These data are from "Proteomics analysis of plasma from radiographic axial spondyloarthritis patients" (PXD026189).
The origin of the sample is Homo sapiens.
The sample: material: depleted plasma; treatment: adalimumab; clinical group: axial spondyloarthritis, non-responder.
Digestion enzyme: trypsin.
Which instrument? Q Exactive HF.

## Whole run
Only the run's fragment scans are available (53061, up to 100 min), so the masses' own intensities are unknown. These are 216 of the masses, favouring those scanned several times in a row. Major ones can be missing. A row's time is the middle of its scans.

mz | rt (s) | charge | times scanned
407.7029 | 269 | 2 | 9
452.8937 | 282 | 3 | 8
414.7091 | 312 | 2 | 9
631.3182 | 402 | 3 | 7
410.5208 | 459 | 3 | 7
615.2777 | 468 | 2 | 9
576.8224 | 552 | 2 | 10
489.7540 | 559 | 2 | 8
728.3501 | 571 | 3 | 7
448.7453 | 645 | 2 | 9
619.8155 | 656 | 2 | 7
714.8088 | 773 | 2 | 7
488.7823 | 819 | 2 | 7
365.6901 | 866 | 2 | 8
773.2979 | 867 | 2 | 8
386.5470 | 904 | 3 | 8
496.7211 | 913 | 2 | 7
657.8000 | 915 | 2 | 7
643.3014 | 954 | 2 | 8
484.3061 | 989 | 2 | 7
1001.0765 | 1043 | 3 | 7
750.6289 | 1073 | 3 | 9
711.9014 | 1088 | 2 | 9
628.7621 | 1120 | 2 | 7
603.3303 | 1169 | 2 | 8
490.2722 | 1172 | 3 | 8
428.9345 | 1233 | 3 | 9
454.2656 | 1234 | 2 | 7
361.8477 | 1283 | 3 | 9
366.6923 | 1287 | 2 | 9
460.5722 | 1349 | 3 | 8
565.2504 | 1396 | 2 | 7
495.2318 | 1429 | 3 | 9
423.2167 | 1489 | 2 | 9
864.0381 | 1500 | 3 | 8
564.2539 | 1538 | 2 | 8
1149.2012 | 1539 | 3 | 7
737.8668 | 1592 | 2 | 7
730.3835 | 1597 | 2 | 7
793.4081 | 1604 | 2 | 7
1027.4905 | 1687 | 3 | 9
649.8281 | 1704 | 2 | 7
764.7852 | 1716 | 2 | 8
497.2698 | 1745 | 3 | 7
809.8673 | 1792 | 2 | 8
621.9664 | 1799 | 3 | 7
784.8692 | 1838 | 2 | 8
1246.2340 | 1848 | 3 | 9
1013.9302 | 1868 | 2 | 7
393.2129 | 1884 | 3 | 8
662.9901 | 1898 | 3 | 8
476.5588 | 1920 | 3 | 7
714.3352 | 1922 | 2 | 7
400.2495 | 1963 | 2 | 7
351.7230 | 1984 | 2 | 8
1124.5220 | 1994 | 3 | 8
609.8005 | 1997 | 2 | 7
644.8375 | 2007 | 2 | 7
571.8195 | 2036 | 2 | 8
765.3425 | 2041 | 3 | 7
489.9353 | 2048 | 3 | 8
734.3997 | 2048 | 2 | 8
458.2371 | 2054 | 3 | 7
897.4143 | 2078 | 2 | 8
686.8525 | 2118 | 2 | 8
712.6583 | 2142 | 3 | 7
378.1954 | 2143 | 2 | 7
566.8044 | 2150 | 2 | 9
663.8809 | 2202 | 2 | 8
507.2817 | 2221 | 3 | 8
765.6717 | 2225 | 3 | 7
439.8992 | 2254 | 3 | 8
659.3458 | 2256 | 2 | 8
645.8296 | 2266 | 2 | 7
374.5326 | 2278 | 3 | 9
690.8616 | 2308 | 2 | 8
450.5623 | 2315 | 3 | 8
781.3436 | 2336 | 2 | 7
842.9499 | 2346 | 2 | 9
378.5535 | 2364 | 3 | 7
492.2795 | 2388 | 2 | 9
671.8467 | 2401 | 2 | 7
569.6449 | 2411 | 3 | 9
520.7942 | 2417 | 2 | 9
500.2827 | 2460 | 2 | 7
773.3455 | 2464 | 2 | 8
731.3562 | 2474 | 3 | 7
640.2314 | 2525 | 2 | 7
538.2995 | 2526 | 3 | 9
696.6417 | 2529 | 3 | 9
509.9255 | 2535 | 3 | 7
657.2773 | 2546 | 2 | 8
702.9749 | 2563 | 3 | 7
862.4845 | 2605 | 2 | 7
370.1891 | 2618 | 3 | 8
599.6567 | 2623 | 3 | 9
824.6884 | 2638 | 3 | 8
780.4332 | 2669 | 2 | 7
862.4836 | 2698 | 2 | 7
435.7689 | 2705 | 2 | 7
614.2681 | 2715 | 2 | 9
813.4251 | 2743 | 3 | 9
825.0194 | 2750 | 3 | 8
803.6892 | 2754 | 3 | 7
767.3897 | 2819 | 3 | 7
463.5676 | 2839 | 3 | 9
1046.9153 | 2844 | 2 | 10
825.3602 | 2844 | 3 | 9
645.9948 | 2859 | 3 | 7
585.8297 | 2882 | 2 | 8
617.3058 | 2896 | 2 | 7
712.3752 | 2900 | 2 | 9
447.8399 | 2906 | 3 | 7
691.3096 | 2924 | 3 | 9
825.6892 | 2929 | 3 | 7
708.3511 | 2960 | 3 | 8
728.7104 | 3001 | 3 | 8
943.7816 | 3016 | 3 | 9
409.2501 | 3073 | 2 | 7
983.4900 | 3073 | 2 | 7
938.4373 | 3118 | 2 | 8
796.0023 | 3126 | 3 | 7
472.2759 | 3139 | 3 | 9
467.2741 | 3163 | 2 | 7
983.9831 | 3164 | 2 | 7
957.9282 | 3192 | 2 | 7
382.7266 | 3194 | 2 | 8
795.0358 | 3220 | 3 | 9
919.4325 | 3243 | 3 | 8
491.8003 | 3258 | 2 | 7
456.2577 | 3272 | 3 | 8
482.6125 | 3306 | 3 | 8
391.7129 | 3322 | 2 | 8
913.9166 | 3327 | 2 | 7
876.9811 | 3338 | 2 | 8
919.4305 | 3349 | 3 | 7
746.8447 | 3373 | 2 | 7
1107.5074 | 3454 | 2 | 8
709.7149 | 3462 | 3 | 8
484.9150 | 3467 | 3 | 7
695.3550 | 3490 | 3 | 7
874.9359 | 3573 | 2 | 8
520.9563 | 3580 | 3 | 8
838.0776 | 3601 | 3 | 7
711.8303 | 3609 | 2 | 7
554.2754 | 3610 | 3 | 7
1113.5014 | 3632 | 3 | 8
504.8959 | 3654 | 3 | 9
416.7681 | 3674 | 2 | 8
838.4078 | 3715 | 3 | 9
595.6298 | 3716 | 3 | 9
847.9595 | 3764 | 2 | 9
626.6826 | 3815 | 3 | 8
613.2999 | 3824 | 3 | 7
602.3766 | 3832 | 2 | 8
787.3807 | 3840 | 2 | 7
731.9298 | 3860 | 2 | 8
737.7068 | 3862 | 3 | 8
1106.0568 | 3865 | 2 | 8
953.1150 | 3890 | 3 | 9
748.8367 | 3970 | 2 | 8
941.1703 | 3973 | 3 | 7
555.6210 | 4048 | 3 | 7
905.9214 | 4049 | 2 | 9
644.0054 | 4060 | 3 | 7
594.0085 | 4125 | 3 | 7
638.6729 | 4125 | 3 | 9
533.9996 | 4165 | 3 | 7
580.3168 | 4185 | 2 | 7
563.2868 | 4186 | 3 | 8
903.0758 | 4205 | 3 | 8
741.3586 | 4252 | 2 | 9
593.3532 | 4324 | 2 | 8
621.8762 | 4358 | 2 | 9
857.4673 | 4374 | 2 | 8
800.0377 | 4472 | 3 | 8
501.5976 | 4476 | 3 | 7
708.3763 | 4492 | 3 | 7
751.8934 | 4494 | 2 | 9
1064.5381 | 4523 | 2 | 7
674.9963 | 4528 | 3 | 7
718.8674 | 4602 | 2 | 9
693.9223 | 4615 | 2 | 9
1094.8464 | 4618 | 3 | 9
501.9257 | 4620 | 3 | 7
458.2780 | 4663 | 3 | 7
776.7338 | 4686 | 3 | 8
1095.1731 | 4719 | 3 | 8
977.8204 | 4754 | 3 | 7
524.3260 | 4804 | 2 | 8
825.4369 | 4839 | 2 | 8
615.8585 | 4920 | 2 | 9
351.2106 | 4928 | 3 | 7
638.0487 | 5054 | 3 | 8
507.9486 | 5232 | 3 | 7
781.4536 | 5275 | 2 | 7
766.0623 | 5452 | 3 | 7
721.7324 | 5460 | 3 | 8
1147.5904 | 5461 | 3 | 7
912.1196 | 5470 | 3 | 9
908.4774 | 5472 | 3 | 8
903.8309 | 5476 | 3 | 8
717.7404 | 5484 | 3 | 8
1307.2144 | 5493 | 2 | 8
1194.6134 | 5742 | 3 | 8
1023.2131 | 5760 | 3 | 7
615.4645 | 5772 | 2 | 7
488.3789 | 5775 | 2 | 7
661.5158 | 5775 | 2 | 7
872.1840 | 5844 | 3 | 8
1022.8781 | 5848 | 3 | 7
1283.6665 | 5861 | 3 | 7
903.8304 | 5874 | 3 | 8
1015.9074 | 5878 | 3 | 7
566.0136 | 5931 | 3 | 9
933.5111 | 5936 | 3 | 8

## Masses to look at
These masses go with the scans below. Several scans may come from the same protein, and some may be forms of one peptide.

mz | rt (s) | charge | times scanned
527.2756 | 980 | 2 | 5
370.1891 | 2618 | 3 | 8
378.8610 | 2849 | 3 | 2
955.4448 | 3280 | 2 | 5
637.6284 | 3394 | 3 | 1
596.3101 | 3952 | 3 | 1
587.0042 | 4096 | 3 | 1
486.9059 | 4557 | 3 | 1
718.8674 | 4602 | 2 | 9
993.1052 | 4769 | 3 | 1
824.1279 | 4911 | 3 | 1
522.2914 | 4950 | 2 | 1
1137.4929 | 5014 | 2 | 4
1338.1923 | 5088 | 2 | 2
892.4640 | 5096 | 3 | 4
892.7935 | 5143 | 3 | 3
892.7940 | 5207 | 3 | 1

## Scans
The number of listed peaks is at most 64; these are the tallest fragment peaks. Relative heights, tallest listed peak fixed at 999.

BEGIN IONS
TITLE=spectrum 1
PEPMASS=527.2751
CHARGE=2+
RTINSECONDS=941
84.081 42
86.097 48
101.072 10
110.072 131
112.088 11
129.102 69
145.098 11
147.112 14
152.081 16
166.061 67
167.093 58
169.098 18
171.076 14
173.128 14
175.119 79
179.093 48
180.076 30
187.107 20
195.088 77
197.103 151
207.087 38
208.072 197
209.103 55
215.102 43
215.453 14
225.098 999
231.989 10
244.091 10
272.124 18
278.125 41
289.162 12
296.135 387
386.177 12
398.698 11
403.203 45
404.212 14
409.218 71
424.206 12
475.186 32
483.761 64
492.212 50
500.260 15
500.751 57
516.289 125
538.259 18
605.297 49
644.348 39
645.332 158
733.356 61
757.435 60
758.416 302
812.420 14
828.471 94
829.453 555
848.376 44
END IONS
ID: SHALQ[+0.9840]LNNR
Chance of being right: 99%
Protein: Complement C4-B (C4B, P0C0L5) (or a close relative)
Assignments: {"86.097": "imm L/I", "110.072": "imm H", "112.088": "imm R-NH3", "175.119": "y1", "197.103": "a2", "207.087": "b2-H2O", "209.103": "internal HA", "225.098": "b2", "278.125": "b3-H2O", "289.162": "y2", "296.135": "b3", "386.177": "y3-NH3", "403.203": "y3", "409.218": "b4", "483.761": "y8++", "516.289": "y4", "538.259": "b5", "645.332": "y5", "758.416": "y6", "812.420": "y7-NH3", "829.453": "y7"}

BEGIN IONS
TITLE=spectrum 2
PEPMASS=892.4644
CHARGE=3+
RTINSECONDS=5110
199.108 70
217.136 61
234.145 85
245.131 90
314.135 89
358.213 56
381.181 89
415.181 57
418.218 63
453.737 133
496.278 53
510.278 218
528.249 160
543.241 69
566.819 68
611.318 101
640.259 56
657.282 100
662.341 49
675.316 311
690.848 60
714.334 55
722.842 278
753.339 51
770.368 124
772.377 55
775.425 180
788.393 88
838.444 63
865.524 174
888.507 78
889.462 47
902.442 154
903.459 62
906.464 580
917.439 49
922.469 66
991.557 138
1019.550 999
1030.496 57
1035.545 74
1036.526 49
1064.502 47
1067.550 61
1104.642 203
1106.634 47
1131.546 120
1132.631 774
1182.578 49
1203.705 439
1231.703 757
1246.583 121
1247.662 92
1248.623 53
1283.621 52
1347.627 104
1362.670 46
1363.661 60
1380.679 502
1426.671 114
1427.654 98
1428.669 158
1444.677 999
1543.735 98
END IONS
ID: FNRPFLMIIVPTDTQNIFFM[+15.9949]SK
Chance of being right: 99%
Protein: Alpha-1-antichymotrypsin (SERPINA3, P01011)
Assignments: {"199.108": "internal PT", "234.145": "y2", "245.131": "internal PF", "314.135": "internal PTD", "358.213": "internal PFL", "381.181": "y3", "415.181": "internal PTDT", "418.218": "b3", "453.737": "b7++", "510.278": "b8++", "528.249": "y4", "543.241": "internal PTDTQ", "566.819": "b9++", "611.318": "y5-CH4SO", "657.282": "internal PTDTQN", "662.341": "b5", "675.316": "y5", "690.848": "y12-CH4SO++", "714.334": "y12-NH3++", "722.842": "y12++", "772.377": "y13++", "775.425": "b6", "788.393": "y6", "838.444": "y7-CH4SO", "902.442": "y7", "906.464": "b7", "991.557": "a8", "1019.550": "b8", "1030.496": "y8", "1067.550": "y9-CH4SO", "1104.642": "a9", "1131.546": "y9", "1132.631": "b9", "1182.578": "y10-CH4SO", "1203.705": "a10", "1231.703": "b10", "1246.583": "y10", "1283.621": "y11-CH4SO", "1347.627": "y11", "1380.679": "y12-CH4SO", "1426.671": "y12-H2O", "1427.654": "y12-NH3", "1428.669": "y12-NH3 isotope", "1444.677": "y12", "1543.735": "y13"}

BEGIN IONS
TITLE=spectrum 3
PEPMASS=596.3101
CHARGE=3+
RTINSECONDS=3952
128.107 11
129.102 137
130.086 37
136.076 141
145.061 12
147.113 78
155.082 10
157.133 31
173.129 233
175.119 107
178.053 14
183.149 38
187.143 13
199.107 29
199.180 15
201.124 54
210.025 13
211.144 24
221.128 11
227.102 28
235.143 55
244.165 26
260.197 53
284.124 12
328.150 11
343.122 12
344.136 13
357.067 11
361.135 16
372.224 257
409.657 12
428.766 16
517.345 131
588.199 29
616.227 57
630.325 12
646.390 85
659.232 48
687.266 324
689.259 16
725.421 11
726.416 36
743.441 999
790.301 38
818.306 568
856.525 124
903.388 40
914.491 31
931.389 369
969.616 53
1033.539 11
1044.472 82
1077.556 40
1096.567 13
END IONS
ID: M[+15.9949]E[-18.0106]EVEAMLLPETLKR
Chance of being right: 30%
Other possibilities: M[+15.9949]EEVE[-18.0106]AMLLPETLKR (30%); M[+15.9949]EE[-18.0106]VEAMLLPETLKR (30%)
Protein: Alpha-1-antichymotrypsin (SERPINA3, P01011)
Assignments (best match): {"175.119": "y1", "183.149": "internal LP-CO", "199.107": "internal PE-CO", "211.144": "internal LP", "227.102": "internal PE", "328.150": "internal PET", "372.224": "y6++", "428.766": "y7++", "517.345": "y4", "616.227": "b5", "646.390": "y5", "687.266": "b6", "726.416": "y6-NH3", "743.441": "y6", "818.306": "b7", "856.525": "y7", "931.389": "b8", "969.616": "y8", "1044.472": "b9"}

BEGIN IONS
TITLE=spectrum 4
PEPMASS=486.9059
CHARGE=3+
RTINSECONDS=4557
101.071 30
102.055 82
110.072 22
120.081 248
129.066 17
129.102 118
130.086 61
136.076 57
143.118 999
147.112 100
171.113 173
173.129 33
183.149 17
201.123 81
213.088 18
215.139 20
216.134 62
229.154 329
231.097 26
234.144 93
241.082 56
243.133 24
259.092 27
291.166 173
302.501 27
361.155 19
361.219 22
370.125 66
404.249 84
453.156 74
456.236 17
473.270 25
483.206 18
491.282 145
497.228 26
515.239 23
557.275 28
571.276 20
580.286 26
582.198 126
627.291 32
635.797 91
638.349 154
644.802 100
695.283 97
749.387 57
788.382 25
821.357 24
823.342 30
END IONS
ID: GLEEELQFSLGSK + a sodium ion in place of a proton (+21.982 Da) (site open)
Chance of being right: 90%
Protein: Complement C4-B (C4B, P0C0L5) (or a close relative)
Assignments: {"101.071": "imm Q", "102.055": "imm E", "120.081": "imm F", "129.102": "y1-H2O", "130.086": "y1-NH3", "143.118": "a2", "147.112": "y1", "171.113": "b2", "173.129": "internal SL-CO", "201.123": "internal SL", "215.139": "internal LE-CO", "216.134": "y2-H2O", "234.144": "y2", "243.133": "internal LE", "291.166": "y3", "404.249": "y4", "473.270": "y5-H2O", "491.282": "y5", "571.276": "y10-H2O++", "580.286": "y10++", "635.797": "y11-H2O++", "638.349": "y6", "644.802": "y11++", "749.387": "y7-NH3", "821.357": "b7"}

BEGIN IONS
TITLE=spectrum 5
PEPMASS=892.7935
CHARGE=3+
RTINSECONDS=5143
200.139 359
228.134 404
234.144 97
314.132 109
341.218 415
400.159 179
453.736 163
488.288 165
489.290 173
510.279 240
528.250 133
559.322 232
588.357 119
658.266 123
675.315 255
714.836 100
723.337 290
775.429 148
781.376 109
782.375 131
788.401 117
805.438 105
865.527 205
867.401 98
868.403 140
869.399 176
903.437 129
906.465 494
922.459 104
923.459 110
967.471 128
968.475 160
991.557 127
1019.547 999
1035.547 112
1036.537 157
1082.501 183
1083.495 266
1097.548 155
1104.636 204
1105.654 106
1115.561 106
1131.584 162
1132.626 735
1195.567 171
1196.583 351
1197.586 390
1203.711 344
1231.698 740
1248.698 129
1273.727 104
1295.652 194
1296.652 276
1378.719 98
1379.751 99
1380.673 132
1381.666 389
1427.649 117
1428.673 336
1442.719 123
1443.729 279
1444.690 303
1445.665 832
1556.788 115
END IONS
Compared with scan 2, this peptide measures about 0.99 Da heavier. Shared peaks include scan 2's b8, b8++, b9, b10, y2, y4, y5 and y6. Shifted by that mass, divided by the ion's charge: that scan's y7 to 903.437, y12 to 1445.665, y12++ to 723.337.
ID: FNRPFLMIIVPTDTQN[+0.9840]IFFM[+15.9949]SK
Chance of being right: 80%
Other possibilities: FNRPFLMIIVPTDTQ[+0.9840]NIFFM[+15.9949]SK (10%)
Protein: Alpha-1-antichymotrypsin (SERPINA3, P01011)
Assignments (best match): {"234.144": "y2", "314.132": "internal PTD", "453.736": "b7++", "510.279": "b8++", "528.250": "y4", "658.266": "internal PTDTQN[+0.9840]", "675.315": "y5", "723.337": "y12++", "775.429": "b6", "788.401": "y6", "903.437": "y7", "906.465": "b7", "991.557": "a8", "1019.547": "b8", "1104.636": "a9", "1132.626": "b9", "1203.711": "a10", "1231.698": "b10", "1381.666": "y12-CH4SO", "1427.649": "y12-H2O", "1445.665": "y12"}

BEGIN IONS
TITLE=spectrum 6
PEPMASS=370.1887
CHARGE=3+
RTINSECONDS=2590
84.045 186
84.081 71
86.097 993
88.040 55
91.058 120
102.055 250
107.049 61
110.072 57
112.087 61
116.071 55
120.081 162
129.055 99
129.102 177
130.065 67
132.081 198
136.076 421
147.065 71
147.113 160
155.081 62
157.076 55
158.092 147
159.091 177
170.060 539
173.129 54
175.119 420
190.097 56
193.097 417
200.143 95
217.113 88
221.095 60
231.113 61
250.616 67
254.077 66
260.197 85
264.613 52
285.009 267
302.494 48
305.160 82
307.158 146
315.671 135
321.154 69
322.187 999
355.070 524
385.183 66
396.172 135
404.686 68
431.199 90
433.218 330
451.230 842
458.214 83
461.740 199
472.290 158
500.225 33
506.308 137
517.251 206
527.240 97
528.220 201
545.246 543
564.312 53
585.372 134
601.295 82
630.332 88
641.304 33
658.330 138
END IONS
ID: WRDSLEFR
Chance of being right: 99%
Protein: Alpha-1-antichymotrypsin (SERPINA3, P01011)
Assignments: {"84.045": "imm E-H2O", "86.097": "imm L/I", "88.040": "imm D", "102.055": "imm E", "112.087": "imm R-NH3", "120.081": "imm F", "158.092": "y1-NH3", "159.091": "imm W", "175.119": "y1", "217.113": "y3-H2O++", "221.095": "b3-NH3++", "264.613": "b4-NH3++", "305.160": "y2-NH3", "321.154": "b5-NH3++", "322.187": "y2", "385.183": "b6-H2O++", "433.218": "y3-H2O", "451.230": "y3", "458.214": "b3", "461.740": "y7++", "517.251": "a4", "527.240": "b4-H2O", "528.220": "b4-NH3", "545.246": "b4", "564.312": "y4", "630.332": "a5", "641.304": "b5-NH3", "658.330": "b5"}

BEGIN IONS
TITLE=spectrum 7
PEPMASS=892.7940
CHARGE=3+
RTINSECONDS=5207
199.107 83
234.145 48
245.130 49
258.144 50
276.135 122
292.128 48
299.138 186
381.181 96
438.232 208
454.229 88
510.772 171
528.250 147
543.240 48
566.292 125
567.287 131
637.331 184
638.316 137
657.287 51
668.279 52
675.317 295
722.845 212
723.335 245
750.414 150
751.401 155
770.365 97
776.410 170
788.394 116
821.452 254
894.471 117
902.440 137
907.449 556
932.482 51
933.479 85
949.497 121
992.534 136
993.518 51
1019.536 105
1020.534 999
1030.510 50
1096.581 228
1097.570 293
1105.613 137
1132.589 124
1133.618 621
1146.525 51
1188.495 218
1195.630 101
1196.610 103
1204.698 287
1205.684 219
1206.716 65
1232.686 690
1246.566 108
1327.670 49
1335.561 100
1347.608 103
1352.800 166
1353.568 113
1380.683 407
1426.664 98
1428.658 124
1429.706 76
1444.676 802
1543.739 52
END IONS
Relative to scan 2, the neutral mass is about 0.99 Da heavier. Recurring here: that scan's y5, y6, y7, y8, y10, y12, y12++ and y13. Shifted by that mass, divided by the ion's charge: that scan's b6 to 776.410, b7 to 907.449, b7++ to 454.229, b8 to 1020.534, b8++ to 510.772.
ID: FN[+0.9840]RPFLMIIVPTDTQNIFFM[+15.9949]SK
Chance of being right: 90%
Protein: Alpha-1-antichymotrypsin (SERPINA3, P01011)
Assignments: {"199.107": "internal PT", "234.145": "y2", "245.130": "internal PF", "381.181": "y3", "454.229": "b7++", "510.772": "b8++", "528.250": "y4", "543.240": "internal PTDTQ", "657.287": "internal PTDTQN", "675.317": "y5", "722.845": "y12++", "776.410": "b6", "788.394": "y6", "902.440": "y7", "907.449": "b7", "992.534": "a8", "1020.534": "b8", "1030.510": "y8", "1133.618": "b9", "1204.698": "a10", "1232.686": "b10", "1246.566": "y10", "1380.683": "y12-CH4SO", "1426.664": "y12-H2O", "1444.676": "y12", "1543.739": "y13"}

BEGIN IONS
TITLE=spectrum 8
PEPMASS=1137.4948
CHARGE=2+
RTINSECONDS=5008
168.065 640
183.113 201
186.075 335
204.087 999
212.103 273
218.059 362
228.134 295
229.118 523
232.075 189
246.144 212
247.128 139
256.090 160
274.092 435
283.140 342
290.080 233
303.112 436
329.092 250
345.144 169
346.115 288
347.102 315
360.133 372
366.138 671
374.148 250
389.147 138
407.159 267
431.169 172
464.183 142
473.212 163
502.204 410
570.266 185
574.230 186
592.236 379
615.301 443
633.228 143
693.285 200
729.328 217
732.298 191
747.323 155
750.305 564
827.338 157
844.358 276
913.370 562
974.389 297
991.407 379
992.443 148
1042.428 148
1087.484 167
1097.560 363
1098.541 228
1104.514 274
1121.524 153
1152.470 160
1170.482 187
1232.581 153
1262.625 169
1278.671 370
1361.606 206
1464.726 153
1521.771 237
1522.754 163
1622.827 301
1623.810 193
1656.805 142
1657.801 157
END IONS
ID: AAC[+57.0215]AQLNDFLQEYGTQGC[+57.0215]Q[+0.9840]V
Chance of being right: 95%
Protein: Complement C4-B (C4B, P0C0L5) (or a close relative)
Assignments: {"229.118": "y2-H2O", "247.128": "y2", "303.112": "b3", "346.115": "internal QGC[+57.0215]", "347.102": "internal GC[+57.0215]Q[+0.9840]", "360.133": "internal C[+57.0215]AQ", "374.148": "b4", "389.147": "y3-H2O", "407.159": "y3", "431.169": "internal AC[+57.0215]AQ", "464.183": "y4", "502.204": "b5", "592.236": "y5", "615.301": "b6", "693.285": "y6", "729.328": "b7", "732.298": "y7-H2O", "750.305": "y7", "827.338": "b8-NH3", "844.358": "b8", "913.370": "y8", "974.389": "b9-NH3", "1042.428": "y9", "1087.484": "b10-NH3", "1104.514": "b10", "1152.470": "y10-H2O", "1170.482": "y10", "1232.581": "b11", "1361.606": "b12"}

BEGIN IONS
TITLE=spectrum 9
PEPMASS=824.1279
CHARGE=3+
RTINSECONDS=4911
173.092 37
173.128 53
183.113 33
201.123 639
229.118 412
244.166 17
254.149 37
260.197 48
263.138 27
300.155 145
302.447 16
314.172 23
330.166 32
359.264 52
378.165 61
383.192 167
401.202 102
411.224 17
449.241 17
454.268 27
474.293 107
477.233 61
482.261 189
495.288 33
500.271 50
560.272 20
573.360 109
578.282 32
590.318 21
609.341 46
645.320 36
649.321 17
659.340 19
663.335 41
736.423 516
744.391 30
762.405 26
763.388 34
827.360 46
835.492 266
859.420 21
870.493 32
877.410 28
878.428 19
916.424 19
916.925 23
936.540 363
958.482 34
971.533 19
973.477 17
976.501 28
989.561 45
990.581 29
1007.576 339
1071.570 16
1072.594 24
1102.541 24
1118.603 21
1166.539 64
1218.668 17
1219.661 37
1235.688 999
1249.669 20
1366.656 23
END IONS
ID: ALLNGGTSVTEKLAQLIATC[+57.0215]PPSK as its M+1 isotope
Chance of being right: 50%
Other possibilities: ALLN[+0.9840]GGTSVTEKLAQLIATC[+57.0215]PPSK (5%)
Protein: Histone-lysine N-methyltransferase ASH1L (ASH1L, Q9NR48), if the peptide is right
Assignments (best match): {"314.172": "y3-NH3", "411.224": "y4-NH3", "609.341": "b7-H2O", "1118.603": "b22++"}

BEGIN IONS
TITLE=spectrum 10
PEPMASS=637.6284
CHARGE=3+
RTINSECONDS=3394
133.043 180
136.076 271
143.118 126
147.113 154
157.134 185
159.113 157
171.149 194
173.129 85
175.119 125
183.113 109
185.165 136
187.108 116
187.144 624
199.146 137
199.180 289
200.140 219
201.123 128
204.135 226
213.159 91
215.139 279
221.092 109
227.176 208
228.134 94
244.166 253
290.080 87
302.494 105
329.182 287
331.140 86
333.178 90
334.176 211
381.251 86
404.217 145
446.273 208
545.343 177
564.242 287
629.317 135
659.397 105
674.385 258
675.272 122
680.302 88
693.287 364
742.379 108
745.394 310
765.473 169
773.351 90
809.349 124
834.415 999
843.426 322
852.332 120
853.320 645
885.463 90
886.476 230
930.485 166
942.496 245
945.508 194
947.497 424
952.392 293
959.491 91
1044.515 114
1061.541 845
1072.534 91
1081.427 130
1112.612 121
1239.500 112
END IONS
ID: LLATLC[+57.0215]SAEVC[+57.0215]Q[+0.9840]C[+57.0215]AEGK
Chance of being right: 99%
Protein: Complement C4-B (C4B, P0C0L5) (or a close relative)
Assignments: {"133.043": "imm C(cam)", "147.113": "y1", "187.108": "y2-NH3", "199.180": "a2", "204.135": "y2", "227.176": "b2", "333.178": "y3", "381.251": "b4-H2O", "404.217": "y4", "564.242": "y5", "675.272": "y6-H2O", "693.287": "y6", "853.320": "y7", "952.392": "y8", "959.491": "b9", "1081.427": "y9", "1239.500": "y11"}

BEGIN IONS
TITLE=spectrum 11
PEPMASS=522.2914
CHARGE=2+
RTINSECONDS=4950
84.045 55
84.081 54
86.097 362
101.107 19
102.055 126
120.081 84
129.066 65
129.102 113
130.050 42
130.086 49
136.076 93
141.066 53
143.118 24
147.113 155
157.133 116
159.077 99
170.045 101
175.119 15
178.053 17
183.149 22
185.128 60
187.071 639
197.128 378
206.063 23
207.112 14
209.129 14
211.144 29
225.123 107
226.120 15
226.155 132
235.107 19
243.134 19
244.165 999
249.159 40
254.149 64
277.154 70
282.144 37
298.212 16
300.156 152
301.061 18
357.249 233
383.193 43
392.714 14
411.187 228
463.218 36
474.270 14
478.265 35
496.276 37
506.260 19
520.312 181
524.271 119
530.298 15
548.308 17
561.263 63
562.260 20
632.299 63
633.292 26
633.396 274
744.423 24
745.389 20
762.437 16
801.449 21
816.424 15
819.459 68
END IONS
ID: E[-18.0106]IGELYLPK
Chance of being right: 80%
Other possibilities: EIGE[-18.0106]LYLPK (5%)
Protein: Alpha-1-antichymotrypsin (SERPINA3, P01011)
Assignments (best match): {"84.045": "a1", "84.081": "imm K-NH3", "86.097": "imm L/I", "101.107": "imm K", "102.055": "imm E", "129.102": "y1-H2O", "130.086": "y1-NH3", "136.076": "imm Y", "147.113": "y1", "159.077": "internal GE-CO", "183.149": "internal LP-CO", "187.071": "internal GE", "197.128": "a2", "207.112": "b2-H2O", "211.144": "internal LP", "225.123": "b2", "226.155": "y2-H2O", "243.134": "internal EL", "244.165": "y2", "249.159": "internal LY-CO", "254.149": "a3", "277.154": "internal LY", "282.144": "b3", "300.156": "internal IGE", "357.249": "y3", "383.193": "a4", "411.187": "b4", "463.218": "internal GELY", "496.276": "a5", "506.260": "b5-H2O", "520.312": "y4", "524.271": "b5", "633.396": "y5", "744.423": "y6-H2O", "762.437": "y6", "801.449": "y7-H2O", "819.459": "y7"}

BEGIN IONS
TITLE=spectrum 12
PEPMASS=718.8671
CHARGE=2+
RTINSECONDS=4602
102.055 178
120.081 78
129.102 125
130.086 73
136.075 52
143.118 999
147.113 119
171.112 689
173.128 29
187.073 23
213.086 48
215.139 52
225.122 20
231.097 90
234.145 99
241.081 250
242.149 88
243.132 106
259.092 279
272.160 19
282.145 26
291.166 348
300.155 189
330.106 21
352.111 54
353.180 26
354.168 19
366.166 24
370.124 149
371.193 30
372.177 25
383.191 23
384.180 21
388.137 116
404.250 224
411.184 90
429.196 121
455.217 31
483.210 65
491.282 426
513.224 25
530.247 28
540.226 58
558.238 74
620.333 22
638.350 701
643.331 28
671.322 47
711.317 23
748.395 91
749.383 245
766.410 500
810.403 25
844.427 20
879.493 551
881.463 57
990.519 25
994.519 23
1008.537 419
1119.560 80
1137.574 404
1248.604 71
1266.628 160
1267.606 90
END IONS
Compared with scan 4, the neutral mass is about 21.98 Da lighter. Recurring here: scan 4's b2, y1, y2, y3, y4, y5 and y6.
ID: GLEEELQFSLGSK
Chance of being right: 99%
Protein: Complement C4-B (C4B, P0C0L5) (or a close relative)
Assignments: {"102.055": "imm E", "120.081": "imm F", "129.102": "y1-H2O", "130.086": "y1-NH3", "143.118": "a2", "147.113": "y1", "171.112": "b2", "215.139": "internal LE-CO", "225.122": "internal LE-H2O", "231.097": "internal EE-CO", "234.145": "y2", "241.081": "internal EE-H2O", "242.149": "internal LQ", "243.132": "internal LE", "259.092": "internal EE", "272.160": "a3", "282.145": "b3-H2O", "291.166": "y3", "300.155": "b3", "353.180": "internal ELQ-H2O", "354.168": "internal LEE-H2O", "370.124": "internal EEE-H2O", "371.193": "internal ELQ", "372.177": "internal LEE", "388.137": "internal EEE", "404.250": "y4", "411.184": "b4-H2O", "429.196": "b4", "491.282": "y5", "530.247": "a5", "540.226": "b5-H2O", "558.238": "b5", "620.333": "y6-H2O", "638.350": "y6", "643.331": "a6", "671.322": "b6", "748.395": "y7-H2O", "749.383": "y7-NH3", "766.410": "y7", "879.493": "y8", "990.519": "y9-H2O", "1008.537": "y9", "1119.560": "y10-H2O", "1137.574": "y10", "1248.604": "y11-H2O", "1266.628": "y11"}

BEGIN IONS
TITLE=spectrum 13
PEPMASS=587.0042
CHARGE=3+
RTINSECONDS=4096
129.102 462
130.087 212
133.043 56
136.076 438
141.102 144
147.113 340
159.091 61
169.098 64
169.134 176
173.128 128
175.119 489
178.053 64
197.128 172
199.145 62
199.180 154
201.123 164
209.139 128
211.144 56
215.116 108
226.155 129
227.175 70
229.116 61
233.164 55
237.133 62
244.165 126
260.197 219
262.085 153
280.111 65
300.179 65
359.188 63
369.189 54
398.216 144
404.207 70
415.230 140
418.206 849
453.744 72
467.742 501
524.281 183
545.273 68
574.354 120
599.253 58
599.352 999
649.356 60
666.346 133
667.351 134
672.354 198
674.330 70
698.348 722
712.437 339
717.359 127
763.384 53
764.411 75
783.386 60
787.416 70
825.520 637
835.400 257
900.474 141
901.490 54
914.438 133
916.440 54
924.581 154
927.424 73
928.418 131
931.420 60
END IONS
ID: RPDSLQ[+0.9840]HVLLPVLDR
Chance of being right: 95%
Protein: Complement factor D (CFD, P00746)
Assignments: {"169.134": "internal PV-CO", "173.128": "internal SL-CO", "175.119": "y1", "197.128": "internal PV", "199.180": "internal LL-CO", "201.123": "internal SL", "211.144": "internal LP", "227.175": "internal LL", "237.133": "b2-NH3", "300.179": "y5++", "369.189": "b3", "418.206": "b7++", "467.742": "b8++", "524.281": "b9++", "599.352": "y5", "698.348": "b6", "712.437": "y6", "825.520": "y7", "835.400": "b7", "924.581": "y8"}

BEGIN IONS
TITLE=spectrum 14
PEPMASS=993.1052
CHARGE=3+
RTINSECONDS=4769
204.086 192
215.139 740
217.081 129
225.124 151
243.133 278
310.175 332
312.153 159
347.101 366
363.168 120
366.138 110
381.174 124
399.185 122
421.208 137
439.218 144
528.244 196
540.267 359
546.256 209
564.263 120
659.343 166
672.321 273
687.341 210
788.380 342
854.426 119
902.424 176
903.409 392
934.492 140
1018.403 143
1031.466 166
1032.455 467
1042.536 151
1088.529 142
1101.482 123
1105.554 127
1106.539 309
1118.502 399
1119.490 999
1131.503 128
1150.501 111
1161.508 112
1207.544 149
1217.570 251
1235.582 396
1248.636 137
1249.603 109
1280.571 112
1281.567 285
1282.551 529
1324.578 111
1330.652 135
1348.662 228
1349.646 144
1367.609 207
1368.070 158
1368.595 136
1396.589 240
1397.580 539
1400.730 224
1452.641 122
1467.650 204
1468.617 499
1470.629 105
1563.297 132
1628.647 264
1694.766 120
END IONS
ID: none found

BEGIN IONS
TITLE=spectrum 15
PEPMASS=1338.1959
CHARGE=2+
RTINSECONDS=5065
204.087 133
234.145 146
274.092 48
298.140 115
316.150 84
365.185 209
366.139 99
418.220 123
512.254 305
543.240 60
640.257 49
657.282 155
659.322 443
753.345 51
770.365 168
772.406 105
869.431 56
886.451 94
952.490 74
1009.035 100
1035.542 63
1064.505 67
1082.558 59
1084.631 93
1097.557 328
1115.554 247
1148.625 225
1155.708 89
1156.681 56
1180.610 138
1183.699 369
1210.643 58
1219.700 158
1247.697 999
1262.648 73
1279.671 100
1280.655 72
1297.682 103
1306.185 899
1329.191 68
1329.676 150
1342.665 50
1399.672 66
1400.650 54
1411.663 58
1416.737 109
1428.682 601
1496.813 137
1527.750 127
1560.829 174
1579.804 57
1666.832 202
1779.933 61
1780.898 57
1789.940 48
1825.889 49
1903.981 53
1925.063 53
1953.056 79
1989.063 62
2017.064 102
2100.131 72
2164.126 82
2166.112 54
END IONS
ID: FNRPFLM[+15.9949]IIVPTDTQNIFFMSK
Chance of being right: 99%
Protein: Alpha-1-antichymotrypsin (SERPINA3, P01011)
Assignments: {"234.145": "y2", "365.185": "y3", "418.220": "b3", "512.254": "y4", "543.240": "internal PTDTQ", "657.282": "internal PTDTQN", "659.322": "y5", "772.406": "y6", "886.451": "y7", "952.490": "b16++", "1009.035": "b17++", "1035.542": "b8", "1082.558": "b18++", "1084.631": "b9-CH4SO", "1115.554": "y9", "1148.625": "b9", "1183.699": "b10-CH4SO", "1219.700": "a10", "1247.697": "b10", "1306.185": "prec-CH4SO++", "1329.191": "prec-H2O++", "1329.676": "prec-NH3++", "1411.663": "y12-NH3", "1428.682": "y12", "1527.750": "y13", "1560.829": "b13", "1789.940": "b15", "1903.981": "b16", "1953.056": "b17-CH4SO", "1989.063": "a17", "2017.064": "b17", "2100.131": "b18-CH4SO", "2164.126": "b18"}

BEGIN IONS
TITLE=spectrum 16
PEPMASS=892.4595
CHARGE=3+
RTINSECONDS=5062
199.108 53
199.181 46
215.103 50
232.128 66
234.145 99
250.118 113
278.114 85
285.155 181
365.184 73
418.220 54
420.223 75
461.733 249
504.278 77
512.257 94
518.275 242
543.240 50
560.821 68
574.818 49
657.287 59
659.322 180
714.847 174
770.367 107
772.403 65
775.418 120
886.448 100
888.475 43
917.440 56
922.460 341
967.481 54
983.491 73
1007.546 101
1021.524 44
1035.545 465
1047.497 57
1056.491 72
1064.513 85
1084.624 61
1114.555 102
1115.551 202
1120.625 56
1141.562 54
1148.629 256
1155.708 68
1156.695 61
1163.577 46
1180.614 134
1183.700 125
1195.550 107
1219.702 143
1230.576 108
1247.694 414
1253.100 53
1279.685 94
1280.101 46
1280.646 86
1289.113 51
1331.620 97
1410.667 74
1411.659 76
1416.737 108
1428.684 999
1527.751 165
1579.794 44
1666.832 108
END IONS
The same precursor as scan 2. A modification may sit on another residue here, which would move the fragments between the two sites. Recurring here: that scan's b3, b6 and y2.
ID: FNRPFLM[+15.9949]IIVPTDTQNIFFMSK
Chance of being right: 99%
Protein: Alpha-1-antichymotrypsin (SERPINA3, P01011)
Assignments: {"199.108": "internal PT", "234.145": "y2", "365.184": "y3", "418.220": "b3", "461.733": "b7++", "512.257": "y4", "518.275": "b8++", "543.240": "internal PTDTQ", "574.818": "b9++", "657.287": "internal PTDTQN", "659.322": "y5", "714.847": "y12++", "772.403": "y6", "775.418": "b6", "886.448": "y7", "922.460": "b7", "1007.546": "a8", "1035.545": "b8", "1084.624": "b9-CH4SO", "1115.551": "y9", "1120.625": "a9", "1148.629": "b9", "1183.700": "b10-CH4SO", "1219.702": "a10", "1230.576": "y10", "1247.694": "b10", "1331.620": "y11", "1410.667": "y12-H2O", "1411.659": "y12-NH3", "1428.684": "y12", "1527.751": "y13"}

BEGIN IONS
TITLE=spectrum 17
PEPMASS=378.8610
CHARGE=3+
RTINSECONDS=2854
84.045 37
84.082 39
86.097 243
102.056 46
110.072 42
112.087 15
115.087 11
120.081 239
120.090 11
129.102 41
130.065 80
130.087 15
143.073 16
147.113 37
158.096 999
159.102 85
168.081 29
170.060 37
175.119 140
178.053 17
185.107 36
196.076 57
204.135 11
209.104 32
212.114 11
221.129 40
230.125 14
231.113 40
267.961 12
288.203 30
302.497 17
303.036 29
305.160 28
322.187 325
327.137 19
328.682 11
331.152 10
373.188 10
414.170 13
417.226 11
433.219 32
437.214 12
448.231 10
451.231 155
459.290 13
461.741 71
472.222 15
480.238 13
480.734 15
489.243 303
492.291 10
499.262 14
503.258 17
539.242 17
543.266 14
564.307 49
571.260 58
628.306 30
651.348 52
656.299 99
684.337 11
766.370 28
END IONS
Against scan 6, this peptide measures about 26.02 Da heavier. Recurring here: that scan's y1, y2, y3, y4 and y7++. Moved by the same mass: that scan's b4 to 571.260, b5 to 684.337.
ID: [+26.0157]-WRDSLEFR
Chance of being right: 85%
Protein: Alpha-1-antichymotrypsin (SERPINA3, P01011)
Assignments: {"84.045": "imm E-H2O", "86.097": "imm L/I", "102.056": "imm E", "112.087": "imm R-NH3", "120.081": "imm F", "175.119": "y1", "185.107": "b2++", "305.160": "y2-NH3", "322.187": "y2", "373.188": "prec-NH3+++", "433.219": "y3-H2O", "451.231": "y3", "461.741": "y7++", "472.222": "b7-NH3++", "480.734": "b7++", "543.266": "a4", "564.307": "y4", "571.260": "b4", "651.348": "y5", "684.337": "b5", "766.370": "y6"}

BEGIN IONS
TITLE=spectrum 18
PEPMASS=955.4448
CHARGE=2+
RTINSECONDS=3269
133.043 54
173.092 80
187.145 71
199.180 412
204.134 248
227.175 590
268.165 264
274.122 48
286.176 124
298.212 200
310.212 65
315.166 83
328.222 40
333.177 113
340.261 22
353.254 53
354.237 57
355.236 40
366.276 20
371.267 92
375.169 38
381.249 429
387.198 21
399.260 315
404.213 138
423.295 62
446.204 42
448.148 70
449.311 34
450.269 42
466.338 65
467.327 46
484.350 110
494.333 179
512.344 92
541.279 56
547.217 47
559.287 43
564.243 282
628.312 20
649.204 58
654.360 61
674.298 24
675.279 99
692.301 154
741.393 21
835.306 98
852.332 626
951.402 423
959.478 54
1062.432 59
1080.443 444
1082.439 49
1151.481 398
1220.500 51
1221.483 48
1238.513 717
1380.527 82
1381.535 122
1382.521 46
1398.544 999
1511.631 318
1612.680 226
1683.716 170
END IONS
Compared with scan 10, the neutral mass is about 0.99 Da lighter. Shared peaks include that scan's b2, b9, y2, y3, y4 and y5. Moved by the same mass: that scan's y6 to 692.301, y7 to 852.332, y8 to 951.402, y9 to 1080.443, y11 to 1238.513.
ID: LLATLC[+57.0215]SAEVC[+57.0215]QC[+57.0215]AEGK
Chance of being right: 99%
Protein: Complement C4-B (C4B, P0C0L5) (or a close relative)
Assignments: {"133.043": "imm C(cam)", "173.092": "internal AT", "199.180": "a2", "204.134": "y2", "227.175": "b2", "268.165": "internal LAT-H2O", "274.122": "internal LC[+57.0215]", "286.176": "internal LAT", "298.212": "b3", "315.166": "y3-H2O", "333.177": "y3", "371.267": "a4", "375.169": "internal TLC[+57.0215]", "381.249": "b4-H2O", "399.260": "b4", "404.213": "y4", "446.204": "internal ATLC[+57.0215]", "448.148": "internal C[+57.0215]SAE", "484.350": "a5", "494.333": "b5-H2O", "512.344": "b5", "547.217": "y5-NH3", "564.243": "y5", "654.360": "b6-H2O", "674.298": "y6-H2O", "675.279": "y6-NH3", "692.301": "y6", "741.393": "b7-H2O", "835.306": "y7-NH3", "852.332": "y7", "951.402": "y8", "959.478": "b9", "1062.432": "y9-H2O", "1080.443": "y9", "1151.481": "y10", "1220.500": "y11-H2O", "1221.483": "y11-NH3", "1238.513": "y11", "1380.527": "y12-H2O", "1381.535": "y12-H2O isotope", "1398.544": "y12", "1511.631": "y13", "1612.680": "y14", "1683.716": "y15"}

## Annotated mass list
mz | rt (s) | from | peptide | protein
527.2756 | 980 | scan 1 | SHALQ[+0.9840]LNNR | C4B (or a close relative)
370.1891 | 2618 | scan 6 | WRDSLEFR | SERPINA3
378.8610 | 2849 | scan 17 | [+26.0157]-WRDSLEFR | SERPINA3
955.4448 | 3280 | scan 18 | LLATLC[+57.0215]SAEVC[+57.0215]QC[+57.0215]AEGK | C4B (or a close relative)
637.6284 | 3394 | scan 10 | LLATLC[+57.0215]SAEVC[+57.0215]Q[+0.9840]C[+57.0215]AEGK | C4B (or a close relative)
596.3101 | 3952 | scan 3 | M[+15.9949]E[-18.0106]EVEAMLLPETLKR (site uncertain) | SERPINA3
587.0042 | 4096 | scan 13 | RPDSLQ[+0.9840]HVLLPVLDR | CFD
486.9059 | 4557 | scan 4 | GLEEELQFSLGSK with a sodium ion in place of a proton (+21.982 Da); the site is not settled | C4B (or a close relative)
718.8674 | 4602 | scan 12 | GLEEELQFSLGSK | C4B (or a close relative)
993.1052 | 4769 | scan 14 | unassigned | -
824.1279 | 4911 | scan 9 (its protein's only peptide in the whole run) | ALLNGGTSVTEKLAQLIATC[+57.0215]PPSK as its M+1 isotope (uncertain) | ASH1L, if the peptide is right (rests on one peptide)
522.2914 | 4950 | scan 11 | E[-18.0106]IGELYLPK (site uncertain) | SERPINA3
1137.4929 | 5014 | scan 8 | AAC[+57.0215]AQLNDFLQEYGTQGC[+57.0215]Q[+0.9840]V | C4B (or a close relative)
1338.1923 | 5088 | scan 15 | FNRPFLM[+15.9949]IIVPTDTQNIFFMSK | SERPINA3
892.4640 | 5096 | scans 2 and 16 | FNRPFLMIIVPTDTQNIFFM[+15.9949]SK | SERPINA3
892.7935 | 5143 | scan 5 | FNRPFLMIIVPTDTQN[+0.9840]IFFM[+15.9949]SK (site uncertain) | SERPINA3
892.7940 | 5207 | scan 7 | FN[+0.9840]RPFLMIIVPTDTQNIFFM[+15.9949]SK | SERPINA3

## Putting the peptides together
- Scans 1, 4, 8, 10, 12 and 18: 4 peptides of Complement C4-B (C4B, P0C0L5). These scans cover residues 1341-1349, 1353-1365, 1578-1594 and 1725-1744 of its 1744 residues. Each could also come from a close relative.
- Scans 2, 3, 5, 6, 7, 11, 15, 16 and 17: 4 peptides of Alpha-1-antichymotrypsin (SERPINA3, P01011). These scans cover residues 284-315 and 395-416 of its 423 residues.